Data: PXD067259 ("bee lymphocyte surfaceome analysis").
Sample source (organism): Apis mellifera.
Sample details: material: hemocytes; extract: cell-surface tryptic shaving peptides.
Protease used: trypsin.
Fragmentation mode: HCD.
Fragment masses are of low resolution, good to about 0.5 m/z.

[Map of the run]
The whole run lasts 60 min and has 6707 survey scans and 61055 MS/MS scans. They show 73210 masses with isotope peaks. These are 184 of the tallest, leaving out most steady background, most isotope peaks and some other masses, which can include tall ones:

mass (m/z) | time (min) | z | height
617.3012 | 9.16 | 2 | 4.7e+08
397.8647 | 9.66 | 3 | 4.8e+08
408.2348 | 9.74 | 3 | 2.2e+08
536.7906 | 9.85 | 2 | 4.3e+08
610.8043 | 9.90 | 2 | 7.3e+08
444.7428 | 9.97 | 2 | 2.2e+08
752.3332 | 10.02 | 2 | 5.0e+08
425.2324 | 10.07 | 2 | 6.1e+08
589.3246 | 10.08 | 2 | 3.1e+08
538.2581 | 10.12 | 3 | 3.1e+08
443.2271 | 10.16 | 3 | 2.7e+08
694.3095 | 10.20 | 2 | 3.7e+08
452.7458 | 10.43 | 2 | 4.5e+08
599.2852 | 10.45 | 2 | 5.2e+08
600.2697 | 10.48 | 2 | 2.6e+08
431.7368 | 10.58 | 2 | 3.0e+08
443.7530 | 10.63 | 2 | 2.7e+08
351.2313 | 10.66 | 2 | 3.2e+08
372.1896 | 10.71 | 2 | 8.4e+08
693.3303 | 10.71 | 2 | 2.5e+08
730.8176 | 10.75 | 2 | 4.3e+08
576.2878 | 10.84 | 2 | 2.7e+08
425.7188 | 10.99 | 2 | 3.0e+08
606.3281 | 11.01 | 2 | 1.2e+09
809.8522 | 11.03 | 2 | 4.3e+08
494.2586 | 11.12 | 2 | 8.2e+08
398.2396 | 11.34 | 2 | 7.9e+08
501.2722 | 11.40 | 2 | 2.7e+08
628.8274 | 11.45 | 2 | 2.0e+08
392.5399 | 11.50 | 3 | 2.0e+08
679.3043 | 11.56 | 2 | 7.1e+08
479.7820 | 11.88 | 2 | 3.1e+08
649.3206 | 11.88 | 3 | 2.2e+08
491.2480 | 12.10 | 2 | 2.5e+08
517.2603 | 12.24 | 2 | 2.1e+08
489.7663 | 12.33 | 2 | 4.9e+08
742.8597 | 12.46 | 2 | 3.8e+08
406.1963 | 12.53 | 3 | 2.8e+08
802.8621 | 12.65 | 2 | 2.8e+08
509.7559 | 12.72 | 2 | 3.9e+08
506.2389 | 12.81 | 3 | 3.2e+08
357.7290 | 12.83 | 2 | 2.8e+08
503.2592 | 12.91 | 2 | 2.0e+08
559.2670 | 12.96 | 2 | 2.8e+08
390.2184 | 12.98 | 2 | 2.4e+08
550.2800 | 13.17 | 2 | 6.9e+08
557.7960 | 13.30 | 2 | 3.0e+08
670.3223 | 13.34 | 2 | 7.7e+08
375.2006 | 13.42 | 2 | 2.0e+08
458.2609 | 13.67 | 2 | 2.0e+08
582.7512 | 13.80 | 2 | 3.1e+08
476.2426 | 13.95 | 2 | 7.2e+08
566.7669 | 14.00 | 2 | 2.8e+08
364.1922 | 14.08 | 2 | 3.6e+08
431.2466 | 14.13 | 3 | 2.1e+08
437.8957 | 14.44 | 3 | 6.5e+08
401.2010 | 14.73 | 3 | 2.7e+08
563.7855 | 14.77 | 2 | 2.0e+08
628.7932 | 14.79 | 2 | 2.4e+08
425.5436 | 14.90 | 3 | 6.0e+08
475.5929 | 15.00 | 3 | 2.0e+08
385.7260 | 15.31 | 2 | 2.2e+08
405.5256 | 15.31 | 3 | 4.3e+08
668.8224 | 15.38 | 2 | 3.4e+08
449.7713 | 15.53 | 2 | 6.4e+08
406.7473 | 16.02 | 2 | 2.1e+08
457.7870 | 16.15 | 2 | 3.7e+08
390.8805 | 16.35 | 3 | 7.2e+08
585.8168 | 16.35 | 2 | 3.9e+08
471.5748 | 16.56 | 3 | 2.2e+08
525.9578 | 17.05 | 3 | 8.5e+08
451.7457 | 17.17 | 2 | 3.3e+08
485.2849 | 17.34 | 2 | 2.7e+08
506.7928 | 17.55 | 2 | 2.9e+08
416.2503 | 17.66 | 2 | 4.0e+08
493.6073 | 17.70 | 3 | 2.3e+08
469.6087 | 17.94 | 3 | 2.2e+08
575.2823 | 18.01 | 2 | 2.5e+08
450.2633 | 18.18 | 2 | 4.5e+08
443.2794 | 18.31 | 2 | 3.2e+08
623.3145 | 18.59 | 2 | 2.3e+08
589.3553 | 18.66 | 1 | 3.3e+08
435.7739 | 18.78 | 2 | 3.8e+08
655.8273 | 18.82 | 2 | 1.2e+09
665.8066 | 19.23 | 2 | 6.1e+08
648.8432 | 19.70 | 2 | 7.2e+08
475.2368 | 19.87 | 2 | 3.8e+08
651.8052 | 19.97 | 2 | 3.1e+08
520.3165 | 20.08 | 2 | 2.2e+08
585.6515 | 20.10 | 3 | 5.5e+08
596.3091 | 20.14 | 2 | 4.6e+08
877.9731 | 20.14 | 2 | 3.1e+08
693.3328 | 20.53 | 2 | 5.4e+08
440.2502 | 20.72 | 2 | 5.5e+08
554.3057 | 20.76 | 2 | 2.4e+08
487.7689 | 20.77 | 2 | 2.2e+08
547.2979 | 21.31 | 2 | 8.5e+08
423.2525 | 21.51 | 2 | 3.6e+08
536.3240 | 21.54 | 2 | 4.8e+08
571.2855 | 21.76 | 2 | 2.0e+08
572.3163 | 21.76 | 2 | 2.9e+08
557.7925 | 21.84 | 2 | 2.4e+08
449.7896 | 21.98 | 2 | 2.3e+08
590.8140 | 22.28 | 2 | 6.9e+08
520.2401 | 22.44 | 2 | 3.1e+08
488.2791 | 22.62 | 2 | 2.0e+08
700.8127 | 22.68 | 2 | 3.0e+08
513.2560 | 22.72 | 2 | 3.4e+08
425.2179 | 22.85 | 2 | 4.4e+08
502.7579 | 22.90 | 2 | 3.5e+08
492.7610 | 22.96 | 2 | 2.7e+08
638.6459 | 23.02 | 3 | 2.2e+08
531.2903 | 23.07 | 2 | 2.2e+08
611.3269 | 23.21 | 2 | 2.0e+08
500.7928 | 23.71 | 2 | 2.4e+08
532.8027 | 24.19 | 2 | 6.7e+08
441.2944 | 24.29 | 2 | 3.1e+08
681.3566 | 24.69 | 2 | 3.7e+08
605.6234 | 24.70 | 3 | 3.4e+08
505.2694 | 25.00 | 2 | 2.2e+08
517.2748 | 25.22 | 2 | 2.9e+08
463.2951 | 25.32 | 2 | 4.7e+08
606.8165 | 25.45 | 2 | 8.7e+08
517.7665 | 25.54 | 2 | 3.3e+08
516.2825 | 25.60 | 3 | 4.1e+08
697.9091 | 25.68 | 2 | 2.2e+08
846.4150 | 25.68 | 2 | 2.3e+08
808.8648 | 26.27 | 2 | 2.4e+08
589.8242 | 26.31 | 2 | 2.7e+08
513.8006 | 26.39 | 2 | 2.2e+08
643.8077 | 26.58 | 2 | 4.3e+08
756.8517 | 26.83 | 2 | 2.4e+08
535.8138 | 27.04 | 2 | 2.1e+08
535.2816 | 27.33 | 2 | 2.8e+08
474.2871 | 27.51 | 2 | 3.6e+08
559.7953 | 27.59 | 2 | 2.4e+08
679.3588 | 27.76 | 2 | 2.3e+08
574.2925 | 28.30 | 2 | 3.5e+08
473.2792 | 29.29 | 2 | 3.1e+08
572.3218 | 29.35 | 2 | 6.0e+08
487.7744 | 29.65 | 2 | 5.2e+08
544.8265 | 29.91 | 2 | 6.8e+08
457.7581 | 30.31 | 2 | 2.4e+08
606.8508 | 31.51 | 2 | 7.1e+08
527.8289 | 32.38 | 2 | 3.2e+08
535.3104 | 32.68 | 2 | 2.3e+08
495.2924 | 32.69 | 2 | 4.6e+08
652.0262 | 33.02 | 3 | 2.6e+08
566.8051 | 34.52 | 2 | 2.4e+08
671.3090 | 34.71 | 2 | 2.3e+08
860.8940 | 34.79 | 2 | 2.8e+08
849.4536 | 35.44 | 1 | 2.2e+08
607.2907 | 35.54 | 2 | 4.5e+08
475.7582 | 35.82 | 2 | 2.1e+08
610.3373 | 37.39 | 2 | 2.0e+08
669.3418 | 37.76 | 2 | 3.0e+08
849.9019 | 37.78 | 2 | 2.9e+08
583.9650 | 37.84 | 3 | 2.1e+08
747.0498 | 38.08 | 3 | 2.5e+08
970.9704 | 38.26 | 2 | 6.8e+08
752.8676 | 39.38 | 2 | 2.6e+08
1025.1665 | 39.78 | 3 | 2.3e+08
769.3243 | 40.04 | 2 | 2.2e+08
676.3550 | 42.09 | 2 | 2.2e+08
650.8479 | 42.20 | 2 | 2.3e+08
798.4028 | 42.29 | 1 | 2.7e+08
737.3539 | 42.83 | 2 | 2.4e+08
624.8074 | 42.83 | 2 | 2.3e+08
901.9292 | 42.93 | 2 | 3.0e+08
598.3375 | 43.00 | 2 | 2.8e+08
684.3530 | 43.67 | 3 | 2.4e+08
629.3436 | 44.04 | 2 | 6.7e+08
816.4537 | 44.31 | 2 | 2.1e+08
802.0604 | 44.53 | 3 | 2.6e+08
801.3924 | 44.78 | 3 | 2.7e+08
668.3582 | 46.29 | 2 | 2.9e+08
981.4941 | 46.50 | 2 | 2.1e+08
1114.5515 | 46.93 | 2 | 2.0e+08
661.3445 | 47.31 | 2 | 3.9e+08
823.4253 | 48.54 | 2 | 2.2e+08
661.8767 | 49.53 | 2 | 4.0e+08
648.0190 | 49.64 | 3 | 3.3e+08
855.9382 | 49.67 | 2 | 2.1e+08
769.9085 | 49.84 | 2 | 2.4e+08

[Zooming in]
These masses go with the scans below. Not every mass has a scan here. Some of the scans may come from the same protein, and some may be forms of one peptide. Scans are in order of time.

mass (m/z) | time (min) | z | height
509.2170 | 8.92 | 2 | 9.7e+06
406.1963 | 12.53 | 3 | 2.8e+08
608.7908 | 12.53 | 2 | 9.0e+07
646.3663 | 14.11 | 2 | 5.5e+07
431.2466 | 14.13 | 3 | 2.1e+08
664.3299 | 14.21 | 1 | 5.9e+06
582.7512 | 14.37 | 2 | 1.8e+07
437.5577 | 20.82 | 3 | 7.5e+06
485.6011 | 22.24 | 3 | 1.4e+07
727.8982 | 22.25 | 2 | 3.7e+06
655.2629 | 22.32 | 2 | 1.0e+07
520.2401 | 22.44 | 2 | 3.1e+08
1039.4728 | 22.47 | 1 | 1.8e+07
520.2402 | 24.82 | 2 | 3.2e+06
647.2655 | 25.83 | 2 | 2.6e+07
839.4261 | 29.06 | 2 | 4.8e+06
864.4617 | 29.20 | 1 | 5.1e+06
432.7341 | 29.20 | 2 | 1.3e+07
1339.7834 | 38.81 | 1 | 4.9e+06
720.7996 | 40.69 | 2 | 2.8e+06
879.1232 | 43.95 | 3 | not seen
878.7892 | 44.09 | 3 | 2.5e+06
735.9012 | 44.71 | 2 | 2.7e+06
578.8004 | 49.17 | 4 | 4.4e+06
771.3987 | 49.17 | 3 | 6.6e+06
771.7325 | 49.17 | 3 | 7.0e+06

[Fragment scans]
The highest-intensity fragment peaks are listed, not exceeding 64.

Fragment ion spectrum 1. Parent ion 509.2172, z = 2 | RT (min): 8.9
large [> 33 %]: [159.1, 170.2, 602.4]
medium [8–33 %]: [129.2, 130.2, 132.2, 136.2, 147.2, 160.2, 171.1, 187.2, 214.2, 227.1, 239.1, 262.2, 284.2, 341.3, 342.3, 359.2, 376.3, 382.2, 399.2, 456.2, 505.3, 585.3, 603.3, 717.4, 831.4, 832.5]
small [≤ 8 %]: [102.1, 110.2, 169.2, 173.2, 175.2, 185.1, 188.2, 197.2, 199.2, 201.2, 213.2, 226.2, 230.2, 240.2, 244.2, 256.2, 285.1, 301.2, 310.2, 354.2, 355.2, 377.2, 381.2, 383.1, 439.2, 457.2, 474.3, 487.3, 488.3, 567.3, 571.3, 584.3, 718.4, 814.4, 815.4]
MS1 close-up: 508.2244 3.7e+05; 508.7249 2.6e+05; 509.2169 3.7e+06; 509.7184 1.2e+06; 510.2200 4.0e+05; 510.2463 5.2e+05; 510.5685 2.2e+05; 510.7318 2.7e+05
Fragment assignments:
147.2	y1 +K
262.2	y2 +D
376.3	y3 +N
505.3	y4 +E
602.4	y5 +P
717.4	y6 +D
831.4	y7 +N
301.2	b2 +WN
129.2	y1-H2O
130.2	y1-NH3
487.3	y4-H2O
584.3	y5-H2O
585.3	y5-NH3
814.4	y7-NH3
284.2	b2-NH3
399.2	b3-NH3
359.2	y3-NH3 or y6²⁺
377.2	y3 isotope
603.3	y5 isotope
718.4	y6 isotope
815.4	y7-NH3 isotope
832.5	y7 isotope
Leading candidate: WNDPENDK
Posterior probability: 99%
Other possibilities: nothing close

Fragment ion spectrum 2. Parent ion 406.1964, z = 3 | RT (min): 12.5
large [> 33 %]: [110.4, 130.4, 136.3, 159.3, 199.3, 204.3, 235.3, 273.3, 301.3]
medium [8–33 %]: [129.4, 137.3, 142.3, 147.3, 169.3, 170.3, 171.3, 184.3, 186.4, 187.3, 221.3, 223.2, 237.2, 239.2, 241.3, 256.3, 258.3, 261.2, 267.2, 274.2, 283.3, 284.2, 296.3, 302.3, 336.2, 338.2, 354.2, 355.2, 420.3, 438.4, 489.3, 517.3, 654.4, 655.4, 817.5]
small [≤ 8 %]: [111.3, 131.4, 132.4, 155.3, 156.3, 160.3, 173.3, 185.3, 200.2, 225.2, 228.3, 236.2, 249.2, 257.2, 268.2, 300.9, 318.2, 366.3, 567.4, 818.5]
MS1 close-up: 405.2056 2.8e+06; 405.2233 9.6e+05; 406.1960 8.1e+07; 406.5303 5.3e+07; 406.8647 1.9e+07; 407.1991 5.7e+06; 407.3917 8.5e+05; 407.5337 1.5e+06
Fragment assignments:
147.3	y1 +K
204.3	y2 +G
301.3	y3 +P
438.4	y4 +H
567.4	y5 +E
654.4	y6 +S
817.5	y7 +Y
273.3	a2
283.3	b2-H2O or y3-H2O
110.4	H immonium
136.3	Y immonium
159.3	W immonium
655.4	y6 isotope
818.5	y7 isotope
Leading candidate: NWVYSEHPGK
Posterior probability: 99%
Other possibilities: nothing close

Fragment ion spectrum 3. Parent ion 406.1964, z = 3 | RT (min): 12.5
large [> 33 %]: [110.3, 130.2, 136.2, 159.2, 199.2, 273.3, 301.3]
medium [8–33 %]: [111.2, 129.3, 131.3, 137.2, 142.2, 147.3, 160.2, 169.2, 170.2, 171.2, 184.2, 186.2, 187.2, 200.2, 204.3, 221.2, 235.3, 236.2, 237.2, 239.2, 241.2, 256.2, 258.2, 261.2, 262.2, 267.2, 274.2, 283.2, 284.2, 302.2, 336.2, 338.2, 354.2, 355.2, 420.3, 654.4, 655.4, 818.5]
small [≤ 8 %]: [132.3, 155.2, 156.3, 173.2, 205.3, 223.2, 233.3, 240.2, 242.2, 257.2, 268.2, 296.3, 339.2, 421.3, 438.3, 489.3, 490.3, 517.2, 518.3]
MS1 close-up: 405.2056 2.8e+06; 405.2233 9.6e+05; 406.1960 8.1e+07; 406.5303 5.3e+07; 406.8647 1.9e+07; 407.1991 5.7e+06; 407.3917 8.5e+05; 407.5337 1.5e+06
The same precursor as scan 2 and at about the same time. Shared peaks include scan 2's y1, y2, y4 and y6.
Fragment assignments:
147.3	y1 +K
204.3	y2 +G
438.3	y4 +HP
654.4	y6 +SE
186.2	y2-H2O
187.2	y2-NH3
420.3	y4-H2O
273.3	a2
283.2	b2-H2O or y3-H2O
301.3	y3 or b2
110.3	H immonium
136.2	Y immonium
159.2	W immonium
Leading candidate: NWVYSEHPGK
Posterior probability: 99%
Other possibilities: nothing close

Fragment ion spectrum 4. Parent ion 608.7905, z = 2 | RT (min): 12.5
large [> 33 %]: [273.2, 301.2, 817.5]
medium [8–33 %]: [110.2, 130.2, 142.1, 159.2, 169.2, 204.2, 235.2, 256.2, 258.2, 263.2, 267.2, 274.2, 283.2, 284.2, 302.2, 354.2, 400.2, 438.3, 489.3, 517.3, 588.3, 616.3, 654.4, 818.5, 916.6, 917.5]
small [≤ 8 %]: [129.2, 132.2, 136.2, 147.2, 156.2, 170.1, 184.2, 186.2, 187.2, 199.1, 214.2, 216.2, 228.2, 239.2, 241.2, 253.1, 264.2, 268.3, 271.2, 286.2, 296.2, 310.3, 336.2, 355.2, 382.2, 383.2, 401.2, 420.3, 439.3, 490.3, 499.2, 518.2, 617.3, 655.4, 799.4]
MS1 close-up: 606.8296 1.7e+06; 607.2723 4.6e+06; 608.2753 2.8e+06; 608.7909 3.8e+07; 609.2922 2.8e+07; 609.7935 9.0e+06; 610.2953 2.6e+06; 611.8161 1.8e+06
The same neutral mass as scan 2, in a different charge state and at about the same time. The peaks in common include scan 2's y1, y2, y4, y6 and y7.
Fragment assignments:
147.2	y1 +K
204.2	y2 +G
438.3	y4 +HP
654.4	y6 +SE
817.5	y7 +Y
916.6	y8 +V
400.2	b3 +NWV
129.2	y1-H2O
130.2	y1-NH3
186.2	y2-H2O
187.2	y2-NH3
420.3	y4-H2O
799.4	y7-H2O
283.2	b2-H2O
284.2	b2-NH3
382.2	b3-H2O
383.2	b3-NH3
273.2	a2
301.2	y3 or b2
110.2	H immonium
136.2	Y immonium
159.2	W immonium
401.2	b3 isotope
439.3	y4 isotope
655.4	y6 isotope
818.5	y7 isotope
917.5	y8 isotope
Leading candidate: NWVYSEHPGK
Posterior probability: 99%
Other possibilities: nothing close

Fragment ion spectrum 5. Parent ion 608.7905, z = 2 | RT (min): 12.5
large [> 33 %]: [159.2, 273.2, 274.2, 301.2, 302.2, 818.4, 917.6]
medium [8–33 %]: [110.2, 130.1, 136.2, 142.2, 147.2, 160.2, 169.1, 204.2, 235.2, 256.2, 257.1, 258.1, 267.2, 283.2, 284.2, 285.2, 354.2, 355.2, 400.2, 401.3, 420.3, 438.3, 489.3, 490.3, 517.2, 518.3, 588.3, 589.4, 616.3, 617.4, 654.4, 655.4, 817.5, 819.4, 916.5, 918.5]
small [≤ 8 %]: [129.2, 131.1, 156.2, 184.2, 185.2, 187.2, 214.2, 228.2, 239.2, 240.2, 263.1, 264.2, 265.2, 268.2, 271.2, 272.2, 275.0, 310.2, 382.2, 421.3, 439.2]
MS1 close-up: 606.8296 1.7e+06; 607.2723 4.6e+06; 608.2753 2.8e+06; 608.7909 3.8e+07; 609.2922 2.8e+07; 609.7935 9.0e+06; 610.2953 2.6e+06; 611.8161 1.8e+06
The same precursor as scan 4 and at about the same time. The peaks in common include scan 4's b3, y1, y2, y4, y6 and y7.
Fragment assignments:
147.2	y1 +K
204.2	y2 +G
438.3	y4 +HP
654.4	y6 +SE
817.5	y7 +Y
400.2	b3 +NWV
129.2	y1-H2O
130.1	y1-NH3
187.2	y2-NH3
420.3	y4-H2O
382.2	b3-H2O
273.2	a2
283.2	b2-H2O or y3-H2O
301.2	y3 or b2
916.5	y8 or b7
110.2	H immonium
136.2	Y immonium
159.2	W immonium
Leading candidate: NWVYSEHPGK
Posterior probability: 99%
Other possibilities: nothing close

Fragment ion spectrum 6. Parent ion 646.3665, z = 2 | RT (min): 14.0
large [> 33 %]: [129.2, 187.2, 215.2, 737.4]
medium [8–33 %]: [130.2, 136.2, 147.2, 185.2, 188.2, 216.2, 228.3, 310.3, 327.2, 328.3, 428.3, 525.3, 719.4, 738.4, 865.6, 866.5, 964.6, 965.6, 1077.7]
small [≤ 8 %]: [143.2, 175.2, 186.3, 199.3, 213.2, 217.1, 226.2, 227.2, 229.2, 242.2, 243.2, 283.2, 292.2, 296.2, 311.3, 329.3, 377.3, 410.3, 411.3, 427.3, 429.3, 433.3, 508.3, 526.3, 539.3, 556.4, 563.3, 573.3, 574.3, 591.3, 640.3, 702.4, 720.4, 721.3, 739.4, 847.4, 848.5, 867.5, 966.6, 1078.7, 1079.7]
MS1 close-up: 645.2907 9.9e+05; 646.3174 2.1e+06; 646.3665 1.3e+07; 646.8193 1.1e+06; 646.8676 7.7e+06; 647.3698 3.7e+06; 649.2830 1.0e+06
Fragment assignments:
147.2	y1 +K
411.3	y3 +TY
525.3	y4 +N
640.3	y5 +D
737.4	y6 +P
865.6	y7 +K
433.3	y7²⁺
964.6	y8 +V
1077.7	y9 +I
539.3	y9²⁺
215.2	b2 +TL
328.3	b3 +I
427.3	b4 +V
129.2	y1-H2O
292.2	y2-H2O
508.3	y4-NH3
719.4	y6-H2O
848.5	y7-NH3
187.2	a2
310.3	y2 or b3-H2O
136.2	Y immonium
526.3	y4 isotope
738.4	y6 isotope
866.5	y7 isotope
1078.7	y9 isotope
Leading candidate: TLIVKPDNTYK
Posterior probability: 99%
Other possibilities: nothing close

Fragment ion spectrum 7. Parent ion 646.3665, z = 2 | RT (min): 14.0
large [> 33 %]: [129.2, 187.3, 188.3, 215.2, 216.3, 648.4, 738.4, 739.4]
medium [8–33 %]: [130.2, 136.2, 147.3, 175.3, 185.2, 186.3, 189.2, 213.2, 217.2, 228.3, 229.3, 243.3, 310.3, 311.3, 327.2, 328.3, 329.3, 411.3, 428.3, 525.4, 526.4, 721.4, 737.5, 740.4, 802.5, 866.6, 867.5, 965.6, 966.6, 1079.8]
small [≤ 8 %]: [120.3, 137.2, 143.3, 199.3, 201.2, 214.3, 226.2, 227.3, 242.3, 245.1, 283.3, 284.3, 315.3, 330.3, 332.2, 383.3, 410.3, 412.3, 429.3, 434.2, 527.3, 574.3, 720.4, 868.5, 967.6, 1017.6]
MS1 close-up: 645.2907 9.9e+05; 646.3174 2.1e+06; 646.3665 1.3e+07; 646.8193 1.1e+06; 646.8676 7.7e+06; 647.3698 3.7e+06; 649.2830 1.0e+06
Same precursor as scan 6 and at about the same time. Recurring here: scan 6's b2, b3, y1, y3, y4 and y6.
Fragment assignments:
147.3	y1 +K
411.3	y3 +TY
525.4	y4 +N
737.5	y6 +PD
215.2	b2 +TL
328.3	b3 +I
129.2	y1-H2O
720.4	y6-NH3
965.6	b9-NH3
187.3	a2
310.3	y2 or b3-H2O
136.2	Y immonium
Leading candidate: TLIVKPDNTYK
Posterior probability: 99%
Other possibilities: nothing close

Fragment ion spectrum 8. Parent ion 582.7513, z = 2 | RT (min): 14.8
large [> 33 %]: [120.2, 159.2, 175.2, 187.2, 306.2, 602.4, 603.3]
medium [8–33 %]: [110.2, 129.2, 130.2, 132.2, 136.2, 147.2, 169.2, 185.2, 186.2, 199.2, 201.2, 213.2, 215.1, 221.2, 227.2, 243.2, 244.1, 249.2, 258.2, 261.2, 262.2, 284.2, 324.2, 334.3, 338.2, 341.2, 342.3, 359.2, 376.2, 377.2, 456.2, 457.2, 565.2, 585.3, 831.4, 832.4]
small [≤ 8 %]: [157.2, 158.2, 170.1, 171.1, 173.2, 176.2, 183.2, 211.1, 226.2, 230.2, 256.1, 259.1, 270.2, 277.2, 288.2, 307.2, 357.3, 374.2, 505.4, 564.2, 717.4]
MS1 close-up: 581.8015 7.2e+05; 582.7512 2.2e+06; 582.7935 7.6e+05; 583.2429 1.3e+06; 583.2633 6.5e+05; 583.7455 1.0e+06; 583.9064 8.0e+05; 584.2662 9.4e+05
Against scan 1, the neutral mass is about 147.07 Da heavier. The peaks in common include scan 1's y1, y2, y3, y4, y5, y6 and y7.
Fragment assignments:
147.2	y1 +K
262.2	y2 +D
376.2	y3 +N
505.4	y4 +E
602.4	y5 +P
717.4	y6 +D
831.4	y7 +N
334.3	b2 +FW
129.2	y1-H2O
130.2	y1-NH3
585.3	y5-NH3
306.2	a2
244.1	y2-H2O or y4-H2O²⁺
359.2	y3-NH3 or y6²⁺
159.2	W immonium
Leading candidate: FWNDPENDK
Posterior probability: 99%
Other possibilities: nothing close

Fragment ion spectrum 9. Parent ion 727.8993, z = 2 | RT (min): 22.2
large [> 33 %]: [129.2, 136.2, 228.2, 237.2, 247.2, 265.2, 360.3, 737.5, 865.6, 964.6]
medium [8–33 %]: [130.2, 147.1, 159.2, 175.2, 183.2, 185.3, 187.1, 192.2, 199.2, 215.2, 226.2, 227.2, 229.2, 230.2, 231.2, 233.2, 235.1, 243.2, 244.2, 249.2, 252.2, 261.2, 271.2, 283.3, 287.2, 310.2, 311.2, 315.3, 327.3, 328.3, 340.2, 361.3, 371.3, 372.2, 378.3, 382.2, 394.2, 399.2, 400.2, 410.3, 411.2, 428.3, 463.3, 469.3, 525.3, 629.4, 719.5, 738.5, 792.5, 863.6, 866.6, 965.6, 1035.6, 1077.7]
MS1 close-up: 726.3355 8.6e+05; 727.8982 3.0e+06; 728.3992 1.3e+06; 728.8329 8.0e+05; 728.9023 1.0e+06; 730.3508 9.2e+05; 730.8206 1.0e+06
Relative to scan 6, this peptide measures about 163.07 Da heavier. The peaks in common include scan 6's y1, y4, y6, y7, y8 and y9. Shifted by that mass: that scan's b2 to 378.3 (b3 here).
Fragment assignments:
147.1	y1 +K
310.2	y2 +Y
525.3	y4 +NT
737.5	y6 +PD
865.6	y7 +K
964.6	y8 +V
1077.7	y9 +I
265.2	b2 +YT
378.3	b3 +L
129.2	y1-H2O
247.2	b2-H2O
360.3	b3-H2O
237.2	a2
463.3	a4
361.3	b3-H2O isotope
738.5	y6 isotope
866.6	y7 isotope
965.6	y8 isotope
Leading candidate: YTLIVKPDNTYK
Posterior probability: 99%
Other possibilities: nothing close

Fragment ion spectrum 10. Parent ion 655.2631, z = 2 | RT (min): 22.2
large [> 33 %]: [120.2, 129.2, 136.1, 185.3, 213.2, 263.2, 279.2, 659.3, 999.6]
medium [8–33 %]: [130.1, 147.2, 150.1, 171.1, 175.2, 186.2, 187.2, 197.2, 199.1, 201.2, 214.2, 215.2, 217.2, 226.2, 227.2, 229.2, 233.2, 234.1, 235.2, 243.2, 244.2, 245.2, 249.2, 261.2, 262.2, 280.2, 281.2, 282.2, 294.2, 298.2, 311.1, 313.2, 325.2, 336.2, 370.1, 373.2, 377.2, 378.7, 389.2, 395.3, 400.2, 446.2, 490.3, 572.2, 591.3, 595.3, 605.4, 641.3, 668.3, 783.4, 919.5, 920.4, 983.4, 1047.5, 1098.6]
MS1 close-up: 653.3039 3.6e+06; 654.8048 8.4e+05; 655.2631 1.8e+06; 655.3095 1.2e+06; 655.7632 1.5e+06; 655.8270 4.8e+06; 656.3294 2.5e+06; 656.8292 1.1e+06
Fragment assignments:
150.1	y1 +M
400.2	b3 +DM[Oxidation]H
572.2	b5 +GD
659.3	b6 +S
919.5	b8 +PY
373.2	y3-H2O
641.3	b6-H2O
263.2	y2 or b2
1047.5	y9 or b9
136.1	Y immonium
920.4	b8 isotope
Leading candidate: DM[Oxidation]HGDSPYQIM
Posterior probability: 98%
Other possibilities: nothing close

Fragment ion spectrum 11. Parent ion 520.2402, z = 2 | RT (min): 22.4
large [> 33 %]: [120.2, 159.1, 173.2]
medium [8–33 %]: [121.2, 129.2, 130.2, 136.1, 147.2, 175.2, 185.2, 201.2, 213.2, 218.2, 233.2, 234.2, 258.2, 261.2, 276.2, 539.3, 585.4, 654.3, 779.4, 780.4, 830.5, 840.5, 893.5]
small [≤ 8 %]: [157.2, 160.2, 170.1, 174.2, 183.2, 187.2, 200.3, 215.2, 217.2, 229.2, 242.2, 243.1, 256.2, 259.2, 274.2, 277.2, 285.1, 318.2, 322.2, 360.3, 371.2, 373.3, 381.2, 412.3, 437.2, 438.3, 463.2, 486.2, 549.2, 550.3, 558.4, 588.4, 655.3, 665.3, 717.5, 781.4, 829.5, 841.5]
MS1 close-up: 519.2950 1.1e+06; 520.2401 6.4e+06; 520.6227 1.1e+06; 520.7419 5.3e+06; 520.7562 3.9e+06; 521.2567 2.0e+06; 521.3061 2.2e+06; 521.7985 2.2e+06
Fragment assignments:
147.2	y1 +K
276.2	y2 +E
549.2	y4 +SW
779.4	y6 +DD
261.2	b2 +FL
893.5	b7
129.2	y1-H2O
130.2	y1-NH3
258.2	y2-H2O
243.1	b2-H2O
233.2	a2
159.1	W immonium
Leading candidate: FLDDSWEK
Posterior probability: 95%
Other possibilities: nothing close

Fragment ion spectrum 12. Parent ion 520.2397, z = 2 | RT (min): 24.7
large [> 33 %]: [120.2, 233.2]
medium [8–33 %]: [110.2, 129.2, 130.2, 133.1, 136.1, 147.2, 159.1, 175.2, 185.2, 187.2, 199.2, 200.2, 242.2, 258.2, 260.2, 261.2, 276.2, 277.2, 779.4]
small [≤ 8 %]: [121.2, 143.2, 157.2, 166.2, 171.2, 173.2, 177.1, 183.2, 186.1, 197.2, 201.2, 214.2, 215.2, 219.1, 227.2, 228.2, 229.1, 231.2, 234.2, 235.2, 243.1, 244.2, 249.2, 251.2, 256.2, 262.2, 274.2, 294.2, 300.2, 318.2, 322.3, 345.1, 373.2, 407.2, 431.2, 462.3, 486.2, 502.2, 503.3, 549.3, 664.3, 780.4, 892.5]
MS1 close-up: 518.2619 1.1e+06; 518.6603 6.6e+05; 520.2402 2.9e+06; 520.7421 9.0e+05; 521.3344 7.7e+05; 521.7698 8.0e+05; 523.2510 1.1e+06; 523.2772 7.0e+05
Same precursor as scan 11, but 2 min later. Shared peaks include that scan's b2, y1, y2, y4 and y6.
Fragment assignments:
147.2	y1 +K
276.2	y2 +E
462.3	y3 +W
549.3	y4 +S
664.3	y5 +D
779.4	y6 +D
892.5	y7 +L
261.2	b2 +FL
129.2	y1-H2O
258.2	y2-H2O
233.2	a2
159.1	W immonium
780.4	y6 isotope
Leading candidate: FLDDSWEK
Posterior probability: 99%
Other possibilities: nothing close

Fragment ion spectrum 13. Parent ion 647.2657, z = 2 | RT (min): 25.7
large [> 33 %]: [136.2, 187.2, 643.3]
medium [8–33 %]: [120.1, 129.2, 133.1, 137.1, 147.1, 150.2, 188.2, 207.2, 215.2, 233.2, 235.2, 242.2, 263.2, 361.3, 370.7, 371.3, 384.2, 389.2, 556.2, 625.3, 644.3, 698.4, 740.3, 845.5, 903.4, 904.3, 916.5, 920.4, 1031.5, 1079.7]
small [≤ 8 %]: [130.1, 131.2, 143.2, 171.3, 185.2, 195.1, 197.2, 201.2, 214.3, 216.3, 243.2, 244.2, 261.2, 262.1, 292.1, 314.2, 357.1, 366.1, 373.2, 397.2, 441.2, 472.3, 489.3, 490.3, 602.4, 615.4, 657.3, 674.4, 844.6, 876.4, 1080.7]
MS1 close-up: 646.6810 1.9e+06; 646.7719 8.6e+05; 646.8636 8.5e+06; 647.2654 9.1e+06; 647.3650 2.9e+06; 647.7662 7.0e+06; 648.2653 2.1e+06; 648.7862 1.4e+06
Relative to scan 10, the neutral mass is about 15.99 Da lighter. Shared peaks include that scan's y1. Moved by the same mass: scan 10's b3 to 384.2, b5 to 556.2, b6 to 643.3, b8 to 903.4.
Fragment assignments:
150.2	y1 +M
263.2	y2 +I
384.2	b3 +DMH
441.2	b4 +G
556.2	b5 +D
643.3	b6 +S
740.3	b7 +P
370.7	b7²⁺
903.4	b8 +Y
1031.5	b9 +Q
133.1	y1-NH3
373.2	y3-H2O
366.1	b3-H2O
625.3	b6-H2O
136.2	Y immonium
644.3	b6 isotope
904.3	b8 isotope
Leading candidate: DMHGDSPYQIM
Posterior probability: 99%
Other possibilities: nothing close

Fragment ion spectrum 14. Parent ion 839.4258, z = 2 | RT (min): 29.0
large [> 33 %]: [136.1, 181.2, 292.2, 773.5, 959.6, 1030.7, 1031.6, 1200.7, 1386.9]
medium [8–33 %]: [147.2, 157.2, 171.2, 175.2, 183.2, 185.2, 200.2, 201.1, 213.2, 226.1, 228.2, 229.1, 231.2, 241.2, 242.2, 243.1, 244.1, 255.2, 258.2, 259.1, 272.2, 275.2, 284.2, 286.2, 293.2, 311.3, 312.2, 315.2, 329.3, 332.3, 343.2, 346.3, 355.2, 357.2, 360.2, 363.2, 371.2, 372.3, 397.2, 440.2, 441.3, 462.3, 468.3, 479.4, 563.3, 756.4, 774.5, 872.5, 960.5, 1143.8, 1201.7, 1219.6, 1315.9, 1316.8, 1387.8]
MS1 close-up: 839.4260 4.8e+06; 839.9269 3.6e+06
Fragment assignments:
175.2	y1 +R
462.3	y4 +SAE
563.3	y5 +T
773.5	y7 +PL
872.5	y8 +V
959.6	y9 +S
1030.7	y10 +A
1143.8	y11 +I
1200.7	y12 +G
1315.9	y13 +D
1386.9	y14 +A
292.2	b2 +YQ
363.2	b3 +A
157.2	y1-H2O
286.2	y2-H2O
275.2	b2-NH3
346.3	b3-NH3
774.5	y7 isotope
960.5	y9 isotope
1031.6	y10 isotope
1201.7	y12 isotope
1316.8	y13 isotope
1387.8	y14 isotope
Leading candidate: YQADGIASVPLTSAER
Posterior probability: 99%
Other possibilities: nothing close

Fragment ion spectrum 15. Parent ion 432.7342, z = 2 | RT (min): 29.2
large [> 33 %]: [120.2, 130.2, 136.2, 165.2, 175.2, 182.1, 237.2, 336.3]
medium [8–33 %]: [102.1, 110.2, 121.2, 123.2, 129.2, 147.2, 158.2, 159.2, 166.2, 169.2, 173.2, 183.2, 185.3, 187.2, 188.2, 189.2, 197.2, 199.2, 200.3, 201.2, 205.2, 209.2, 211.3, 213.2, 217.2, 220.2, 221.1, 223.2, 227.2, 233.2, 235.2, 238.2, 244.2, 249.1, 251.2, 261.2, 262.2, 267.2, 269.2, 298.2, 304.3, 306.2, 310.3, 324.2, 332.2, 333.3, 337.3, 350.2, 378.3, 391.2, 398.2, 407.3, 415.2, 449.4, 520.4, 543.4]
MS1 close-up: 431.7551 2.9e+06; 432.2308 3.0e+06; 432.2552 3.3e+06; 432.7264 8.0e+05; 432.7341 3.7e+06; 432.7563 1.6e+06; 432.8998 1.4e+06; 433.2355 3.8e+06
Fragment assignments:
182.1	y1 +Y
269.2	y2 +S
237.2	b2 +VH
336.3	b3 +V
449.4	b4 +I
209.2	a2
110.2	H immonium
120.2	F immonium
136.2	Y immonium
Leading candidate: VHVIFSY
Posterior probability: 95%
Other possibilities: nothing close

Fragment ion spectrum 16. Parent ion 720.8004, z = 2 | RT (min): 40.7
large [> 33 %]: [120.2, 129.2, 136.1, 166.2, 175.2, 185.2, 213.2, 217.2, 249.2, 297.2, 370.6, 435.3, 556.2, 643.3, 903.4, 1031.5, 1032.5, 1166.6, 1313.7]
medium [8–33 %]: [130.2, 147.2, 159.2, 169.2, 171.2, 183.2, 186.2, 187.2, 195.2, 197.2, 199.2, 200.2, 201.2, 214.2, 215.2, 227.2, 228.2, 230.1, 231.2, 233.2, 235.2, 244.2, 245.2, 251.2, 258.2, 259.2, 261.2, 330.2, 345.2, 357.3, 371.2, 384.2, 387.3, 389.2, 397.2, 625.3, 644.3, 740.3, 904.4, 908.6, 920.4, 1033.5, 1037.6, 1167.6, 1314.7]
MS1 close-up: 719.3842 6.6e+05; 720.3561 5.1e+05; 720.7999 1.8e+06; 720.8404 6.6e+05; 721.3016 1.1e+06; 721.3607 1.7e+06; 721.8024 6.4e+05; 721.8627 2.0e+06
Compared with scan 13, the neutral mass is about 147.07 Da heavier. The peaks in common include scan 13's b3, b5, b6, b7, b8 and b9. Moved by the same mass: scan 13's y1 to 297.2 (y2 here).
Fragment assignments:
166.2	y1 +F
297.2	y2 +M
384.2	b3 +DMH
556.2	b5 +GD
643.3	b6 +S
740.3	b7 +P
903.4	b8 +Y
1031.5	b9 +Q
230.1	b2-NH3
625.3	b6-H2O
120.2	F immonium
136.1	Y immonium
644.3	b6 isotope
904.4	b8 isotope
Leading candidate: DMHGDSPYQIMF
Posterior probability: 99%
Other possibilities: nothing close

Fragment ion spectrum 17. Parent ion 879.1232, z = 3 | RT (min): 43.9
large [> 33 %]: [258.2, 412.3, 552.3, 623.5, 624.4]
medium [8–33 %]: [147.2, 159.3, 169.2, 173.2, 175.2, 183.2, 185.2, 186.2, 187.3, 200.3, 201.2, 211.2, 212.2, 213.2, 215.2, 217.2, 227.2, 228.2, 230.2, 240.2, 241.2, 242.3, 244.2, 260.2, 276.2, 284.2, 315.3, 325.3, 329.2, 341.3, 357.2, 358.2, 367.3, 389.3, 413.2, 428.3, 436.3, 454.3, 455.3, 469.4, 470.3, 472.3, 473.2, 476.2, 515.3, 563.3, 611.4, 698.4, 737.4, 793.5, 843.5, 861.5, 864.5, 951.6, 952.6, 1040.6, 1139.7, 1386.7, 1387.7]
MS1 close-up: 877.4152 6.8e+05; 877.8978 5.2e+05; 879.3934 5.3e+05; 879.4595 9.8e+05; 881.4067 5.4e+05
Fragment assignments:
147.2	y1 +K
315.3	y3 +PA
412.3	y4 +P
469.4	y5 +G
623.5	y7 +PG
793.5	y9 +GL
864.5	y10 +A
951.6	y11 +S
258.2	b2 +TR
843.5	b7
1386.7	b13
201.2	y2-NH3
240.2	b2-H2O
241.2	b2-NH3
230.2	a2
624.4	y7 isotope
952.6	y11 isotope
1387.7	b13 isotope
Leading candidate: TRPPFDEINGSDGIALSAGLPGGPPAK at M+1
Posterior probability: 90%
Other possibilities: nothing close

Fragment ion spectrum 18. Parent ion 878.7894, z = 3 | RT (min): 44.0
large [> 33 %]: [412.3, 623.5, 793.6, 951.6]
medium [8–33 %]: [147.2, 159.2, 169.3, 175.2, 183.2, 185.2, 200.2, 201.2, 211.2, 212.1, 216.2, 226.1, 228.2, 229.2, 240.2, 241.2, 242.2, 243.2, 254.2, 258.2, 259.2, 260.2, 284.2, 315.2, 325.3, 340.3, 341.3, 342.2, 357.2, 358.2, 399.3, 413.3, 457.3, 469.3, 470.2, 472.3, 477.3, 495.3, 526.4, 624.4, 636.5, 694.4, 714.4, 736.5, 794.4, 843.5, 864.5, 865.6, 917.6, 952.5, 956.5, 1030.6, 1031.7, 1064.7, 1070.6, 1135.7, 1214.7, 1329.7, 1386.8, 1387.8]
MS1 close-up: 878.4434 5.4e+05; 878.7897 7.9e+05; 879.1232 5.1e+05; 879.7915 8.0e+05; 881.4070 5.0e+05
Fragment assignments:
147.2	y1 +K
315.2	y3 +PA
412.3	y4 +P
469.3	y5 +G
526.4	y6 +G
623.5	y7 +P
736.5	y8 +L
793.6	y9 +G
864.5	y10 +A
951.6	y11 +S
1064.7	y12 +L
1135.7	y13 +A
258.2	b2 +TR
714.4	b6
843.5	b7 +E
956.5	b8 +I
1070.6	b9 +N
1214.7	b11 +GS
1329.7	b12 +D
1386.8	b13 +G
240.2	b2-H2O
241.2	b2-NH3
413.3	y4 isotope
624.4	y7 isotope
865.6	y10 isotope
952.5	y11 isotope
1387.8	b13 isotope
Leading candidate: TRPPFDEINGSDGIALSAGLPGGPPAK
Posterior probability: 99%
Other possibilities: nothing close

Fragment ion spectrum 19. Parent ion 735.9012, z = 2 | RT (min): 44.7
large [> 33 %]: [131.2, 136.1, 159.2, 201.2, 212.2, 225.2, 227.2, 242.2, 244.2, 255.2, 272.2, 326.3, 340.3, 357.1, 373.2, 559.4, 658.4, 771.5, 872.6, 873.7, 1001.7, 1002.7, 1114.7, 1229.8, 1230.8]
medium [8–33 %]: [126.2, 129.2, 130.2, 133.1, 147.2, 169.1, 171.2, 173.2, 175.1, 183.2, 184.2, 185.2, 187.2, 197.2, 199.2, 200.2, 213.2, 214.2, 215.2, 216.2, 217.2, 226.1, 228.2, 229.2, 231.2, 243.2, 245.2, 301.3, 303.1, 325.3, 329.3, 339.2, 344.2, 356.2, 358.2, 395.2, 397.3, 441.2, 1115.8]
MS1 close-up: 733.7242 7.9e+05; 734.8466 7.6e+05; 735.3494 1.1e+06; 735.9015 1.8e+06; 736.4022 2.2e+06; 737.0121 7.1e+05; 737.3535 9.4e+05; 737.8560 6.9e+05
Fragment assignments:
175.1	y1 +R
272.2	y2 +P
373.2	y3 +T
559.4	y4 +W
658.4	y5 +V
771.5	y6 +L
872.6	y7 +T
1001.7	y8 +E
1114.7	y9 +L
1229.8	y10 +D
242.2	b2 +LQ
357.1	b3 +D
356.2	y3-NH3
225.2	b2-NH3
339.2	b3-H2O
340.3	b3-NH3
329.3	a3
159.2	W immonium
358.2	b3 isotope
873.7	y7 isotope
1002.7	y8 isotope
1115.8	y9 isotope
1230.8	y10 isotope
Leading candidate: LQDLETLVWTPR
Posterior probability: 99%
Other possibilities: nothing close

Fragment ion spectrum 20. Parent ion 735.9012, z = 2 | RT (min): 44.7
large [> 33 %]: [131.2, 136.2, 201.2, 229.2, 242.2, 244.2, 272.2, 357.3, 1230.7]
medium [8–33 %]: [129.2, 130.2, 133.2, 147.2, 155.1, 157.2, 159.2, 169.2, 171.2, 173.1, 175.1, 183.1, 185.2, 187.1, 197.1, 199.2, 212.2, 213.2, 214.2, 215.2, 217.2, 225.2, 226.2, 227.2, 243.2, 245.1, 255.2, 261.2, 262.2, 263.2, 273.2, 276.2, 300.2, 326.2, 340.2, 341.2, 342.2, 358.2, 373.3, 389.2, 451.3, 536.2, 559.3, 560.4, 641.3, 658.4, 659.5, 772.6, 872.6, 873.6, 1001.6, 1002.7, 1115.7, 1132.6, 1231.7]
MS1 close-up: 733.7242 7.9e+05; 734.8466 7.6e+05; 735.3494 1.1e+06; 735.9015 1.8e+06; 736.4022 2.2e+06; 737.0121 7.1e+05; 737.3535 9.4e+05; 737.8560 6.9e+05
Same precursor as scan 19 and at about the same time. Recurring here: that scan's b3, y1, y2, y3, y4, y5, y7 and y8.
Fragment assignments:
175.1	y1 +R
272.2	y2 +P
373.3	y3 +T
559.3	y4 +W
658.4	y5 +V
872.6	y7 +TL
1001.6	y8 +E
242.2	b2 +LQ
357.3	b3 +D
157.2	y1-H2O
255.2	y2-NH3
641.3	y5-NH3
225.2	b2-NH3
340.2	b3-NH3
159.2	W immonium
Leading candidate: LQDLETLVWTPR
Posterior probability: 99%
Other possibilities: nothing close

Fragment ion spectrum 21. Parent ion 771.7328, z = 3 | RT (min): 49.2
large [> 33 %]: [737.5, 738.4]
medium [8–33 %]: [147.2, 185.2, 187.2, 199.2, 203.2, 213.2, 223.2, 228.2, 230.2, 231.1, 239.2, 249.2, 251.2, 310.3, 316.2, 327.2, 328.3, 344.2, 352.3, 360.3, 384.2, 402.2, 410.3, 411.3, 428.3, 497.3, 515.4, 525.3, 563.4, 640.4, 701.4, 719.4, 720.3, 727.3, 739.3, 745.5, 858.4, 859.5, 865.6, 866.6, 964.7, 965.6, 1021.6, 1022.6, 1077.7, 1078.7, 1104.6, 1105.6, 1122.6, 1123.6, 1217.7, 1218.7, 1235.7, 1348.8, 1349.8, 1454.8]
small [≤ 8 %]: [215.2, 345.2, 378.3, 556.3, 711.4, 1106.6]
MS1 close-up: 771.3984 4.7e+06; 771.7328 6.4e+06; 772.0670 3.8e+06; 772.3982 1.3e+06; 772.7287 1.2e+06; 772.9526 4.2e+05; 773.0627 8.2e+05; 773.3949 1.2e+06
Fragment assignments:
147.2	y1 +K
310.3	y2 +Y
411.3	y3 +T
525.3	y4 +N
640.4	y5 +D
737.5	y6 +P
865.6	y7 +K
964.7	y8 +V
1077.7	y9 +I
1454.8	y12 +YTL
231.1	b2 +DD
344.2	b3 +I
745.5	b6 +YTH
858.4	b7 +L
1021.6	b8 +Y
1122.6	b9 +T
1235.7	b10 +L
1348.8	b11 +I
213.2	b2-H2O
1104.6	b9-H2O
1217.7	b10-H2O
203.2	a2
316.2	a3
738.4	y6 isotope
859.5	b7 isotope
866.6	y7 isotope
965.6	y8 isotope
1022.6	b8 isotope
1105.6	b9-H2O isotope
1123.6	b9 isotope
1218.7	b10-H2O isotope
1349.8	b11 isotope
Leading candidate: DDIYTHLYTLIVKPDNTYK at M+1
Posterior probability: 99%
Other possibilities: nothing close

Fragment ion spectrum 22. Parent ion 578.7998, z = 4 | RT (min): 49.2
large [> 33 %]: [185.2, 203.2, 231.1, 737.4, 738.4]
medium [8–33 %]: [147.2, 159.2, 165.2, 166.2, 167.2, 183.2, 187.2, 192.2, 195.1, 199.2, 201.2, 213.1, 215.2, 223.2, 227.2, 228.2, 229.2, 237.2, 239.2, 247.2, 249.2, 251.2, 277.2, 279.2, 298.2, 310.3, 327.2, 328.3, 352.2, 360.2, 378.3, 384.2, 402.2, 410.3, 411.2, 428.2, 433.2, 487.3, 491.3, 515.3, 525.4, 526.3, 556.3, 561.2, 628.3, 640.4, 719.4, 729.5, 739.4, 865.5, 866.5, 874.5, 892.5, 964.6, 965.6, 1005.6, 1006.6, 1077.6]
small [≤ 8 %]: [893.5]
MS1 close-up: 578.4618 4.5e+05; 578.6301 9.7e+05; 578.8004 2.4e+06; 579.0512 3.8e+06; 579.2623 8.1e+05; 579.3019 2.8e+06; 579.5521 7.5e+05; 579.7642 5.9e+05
Against scan 9, the neutral mass is about 857.39 Da heavier. Recurring here: that scan's y1, y2, y4, y6, y7, y8 and y9.
Fragment assignments:
147.2	y1 +K
310.3	y2 +Y
411.2	y3 +T
525.4	y4 +N
640.4	y5 +D
737.4	y6 +P
865.5	y7 +K
964.6	y8 +V
1077.6	y9 +I
231.1	b2 +DD
213.1	b2-H2O
203.2	a2
526.3	y4 isotope
738.4	y6 isotope
866.5	y7 isotope
965.6	y8 isotope
Leading candidate: DDIYTHLYTLIVKPDNTYK
Posterior probability: 99%
Other possibilities: nothing close

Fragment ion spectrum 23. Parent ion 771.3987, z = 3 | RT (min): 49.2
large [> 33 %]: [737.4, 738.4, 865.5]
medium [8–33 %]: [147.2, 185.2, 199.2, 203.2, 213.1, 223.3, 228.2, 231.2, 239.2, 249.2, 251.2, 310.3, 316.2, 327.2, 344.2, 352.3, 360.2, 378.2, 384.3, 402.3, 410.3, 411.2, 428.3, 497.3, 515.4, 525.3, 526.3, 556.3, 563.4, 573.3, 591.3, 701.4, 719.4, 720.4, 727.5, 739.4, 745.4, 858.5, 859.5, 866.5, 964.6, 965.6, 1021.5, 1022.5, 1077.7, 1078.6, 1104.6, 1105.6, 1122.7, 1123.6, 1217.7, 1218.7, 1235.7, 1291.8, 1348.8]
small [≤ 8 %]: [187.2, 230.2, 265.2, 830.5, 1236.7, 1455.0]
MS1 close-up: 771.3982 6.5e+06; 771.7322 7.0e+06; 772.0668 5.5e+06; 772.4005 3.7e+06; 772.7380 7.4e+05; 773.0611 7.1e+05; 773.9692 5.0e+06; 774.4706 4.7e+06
The same neutral mass as scan 22, in a different charge state and at about the same time. Recurring here: scan 22's y1, y2, y3, y4, y6, y7, y8 and y9.
Fragment assignments:
147.2	y1 +K
310.3	y2 +Y
411.2	y3 +T
525.3	y4 +N
737.4	y6 +PD
865.5	y7 +K
964.6	y8 +V
1077.7	y9 +I
1291.8	y11 +TL
1455.0	y12 +Y
231.2	b2 +DD
344.2	b3 +I
745.4	b6 +YTH
858.5	b7 +L
1021.5	b8 +Y
1122.7	b9 +T
1235.7	b10 +L
1348.8	b11 +I
213.1	b2-H2O
1217.7	b10-H2O
203.2	a2
316.2	a3
830.5	a7
526.3	y4 isotope
738.4	y6 isotope
859.5	b7 isotope
866.5	y7 isotope
965.6	y8 isotope
1022.5	b8 isotope
1123.6	b9 isotope
1218.7	b10-H2O isotope
1236.7	b10 isotope
Leading candidate: DDIYTHLYTLIVKPDNTYK
Posterior probability: 99%
Other possibilities: nothing close

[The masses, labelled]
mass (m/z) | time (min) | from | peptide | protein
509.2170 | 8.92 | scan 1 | WNDPENDK | Calreticulin (A0A7M7GLV6)
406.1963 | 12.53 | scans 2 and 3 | NWVYSEHPGK | Calreticulin (A0A7M7GLV6)
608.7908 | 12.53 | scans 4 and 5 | NWVYSEHPGK | Calreticulin (A0A7M7GLV6)
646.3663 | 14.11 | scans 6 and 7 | TLIVKPDNTYK | Calreticulin (A0A7M7GLV6)
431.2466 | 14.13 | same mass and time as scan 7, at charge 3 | TLIVKPDNTYK | Calreticulin (A0A7M7GLV6)
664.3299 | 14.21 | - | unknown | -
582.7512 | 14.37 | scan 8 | FWNDPENDK | Calreticulin (A0A7M7GLV6)
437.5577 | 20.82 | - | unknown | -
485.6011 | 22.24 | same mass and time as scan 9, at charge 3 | YTLIVKPDNTYK | Calreticulin (A0A7M7GLV6)
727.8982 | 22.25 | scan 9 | YTLIVKPDNTYK | Calreticulin (A0A7M7GLV6)
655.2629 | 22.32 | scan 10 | DM[Oxidation]HGDSPYQIM | Calreticulin (A0A7M7GLV6)
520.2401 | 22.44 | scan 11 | FLDDSWEK | Calreticulin (A0A7M7GLV6)
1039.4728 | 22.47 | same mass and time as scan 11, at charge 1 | FLDDSWEK | Calreticulin (A0A7M7GLV6)
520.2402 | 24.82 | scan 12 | FLDDSWEK | Calreticulin (A0A7M7GLV6)
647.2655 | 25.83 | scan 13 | DMHGDSPYQIM | Calreticulin (A0A7M7GLV6)
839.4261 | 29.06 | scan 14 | YQADGIASVPLTSAER | Metastasis-associated protein MTA3 isoform X2 (A0A7M7L4C6)
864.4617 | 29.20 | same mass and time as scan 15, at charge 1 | VHVIFSY | Calreticulin (A0A7M7GLV6)
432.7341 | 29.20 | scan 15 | VHVIFSY | Calreticulin (A0A7M7GLV6)
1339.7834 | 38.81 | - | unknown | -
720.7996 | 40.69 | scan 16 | DMHGDSPYQIMF | Calreticulin (A0A7M7GLV6)
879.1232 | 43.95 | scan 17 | TRPPFDEINGSDGIALSAGLPGGPPAK at M+1 | Metastasis-associated protein MTA3 isoform X2 (A0A7M7L4C6)
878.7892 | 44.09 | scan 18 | TRPPFDEINGSDGIALSAGLPGGPPAK | Metastasis-associated protein MTA3 isoform X2 (A0A7M7L4C6)
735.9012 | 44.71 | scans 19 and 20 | LQDLETLVWTPR | Metastasis-associated protein MTA3 isoform X2 (A0A7M7L4C6)
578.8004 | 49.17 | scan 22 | DDIYTHLYTLIVKPDNTYK | Calreticulin (A0A7M7GLV6)
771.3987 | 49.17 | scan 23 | DDIYTHLYTLIVKPDNTYK | Calreticulin (A0A7M7GLV6)
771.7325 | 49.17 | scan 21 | DDIYTHLYTLIVKPDNTYK at M+1 | Calreticulin (A0A7M7GLV6)

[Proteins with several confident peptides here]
- Scans 1, 2, 3, 4, 5, 6, 7, 8, 9, 10, 11, 12, 13, 15, 16, 21, 22 and 23: 10 peptides of Calreticulin (409165, A0A7M7GLV6). These scans cover residues 26-43, 55-63, 120-131, 143-149 and 164-182 of its 403 residues.
- Scans 14, 17, 18, 19 and 20: 3 peptides of Metastasis-associated protein MTA3 isoform X2 (LOC413318, A0A7M7L4C6). These scans cover residues 246-261, 268-279 and 771-797 of its 914 residues.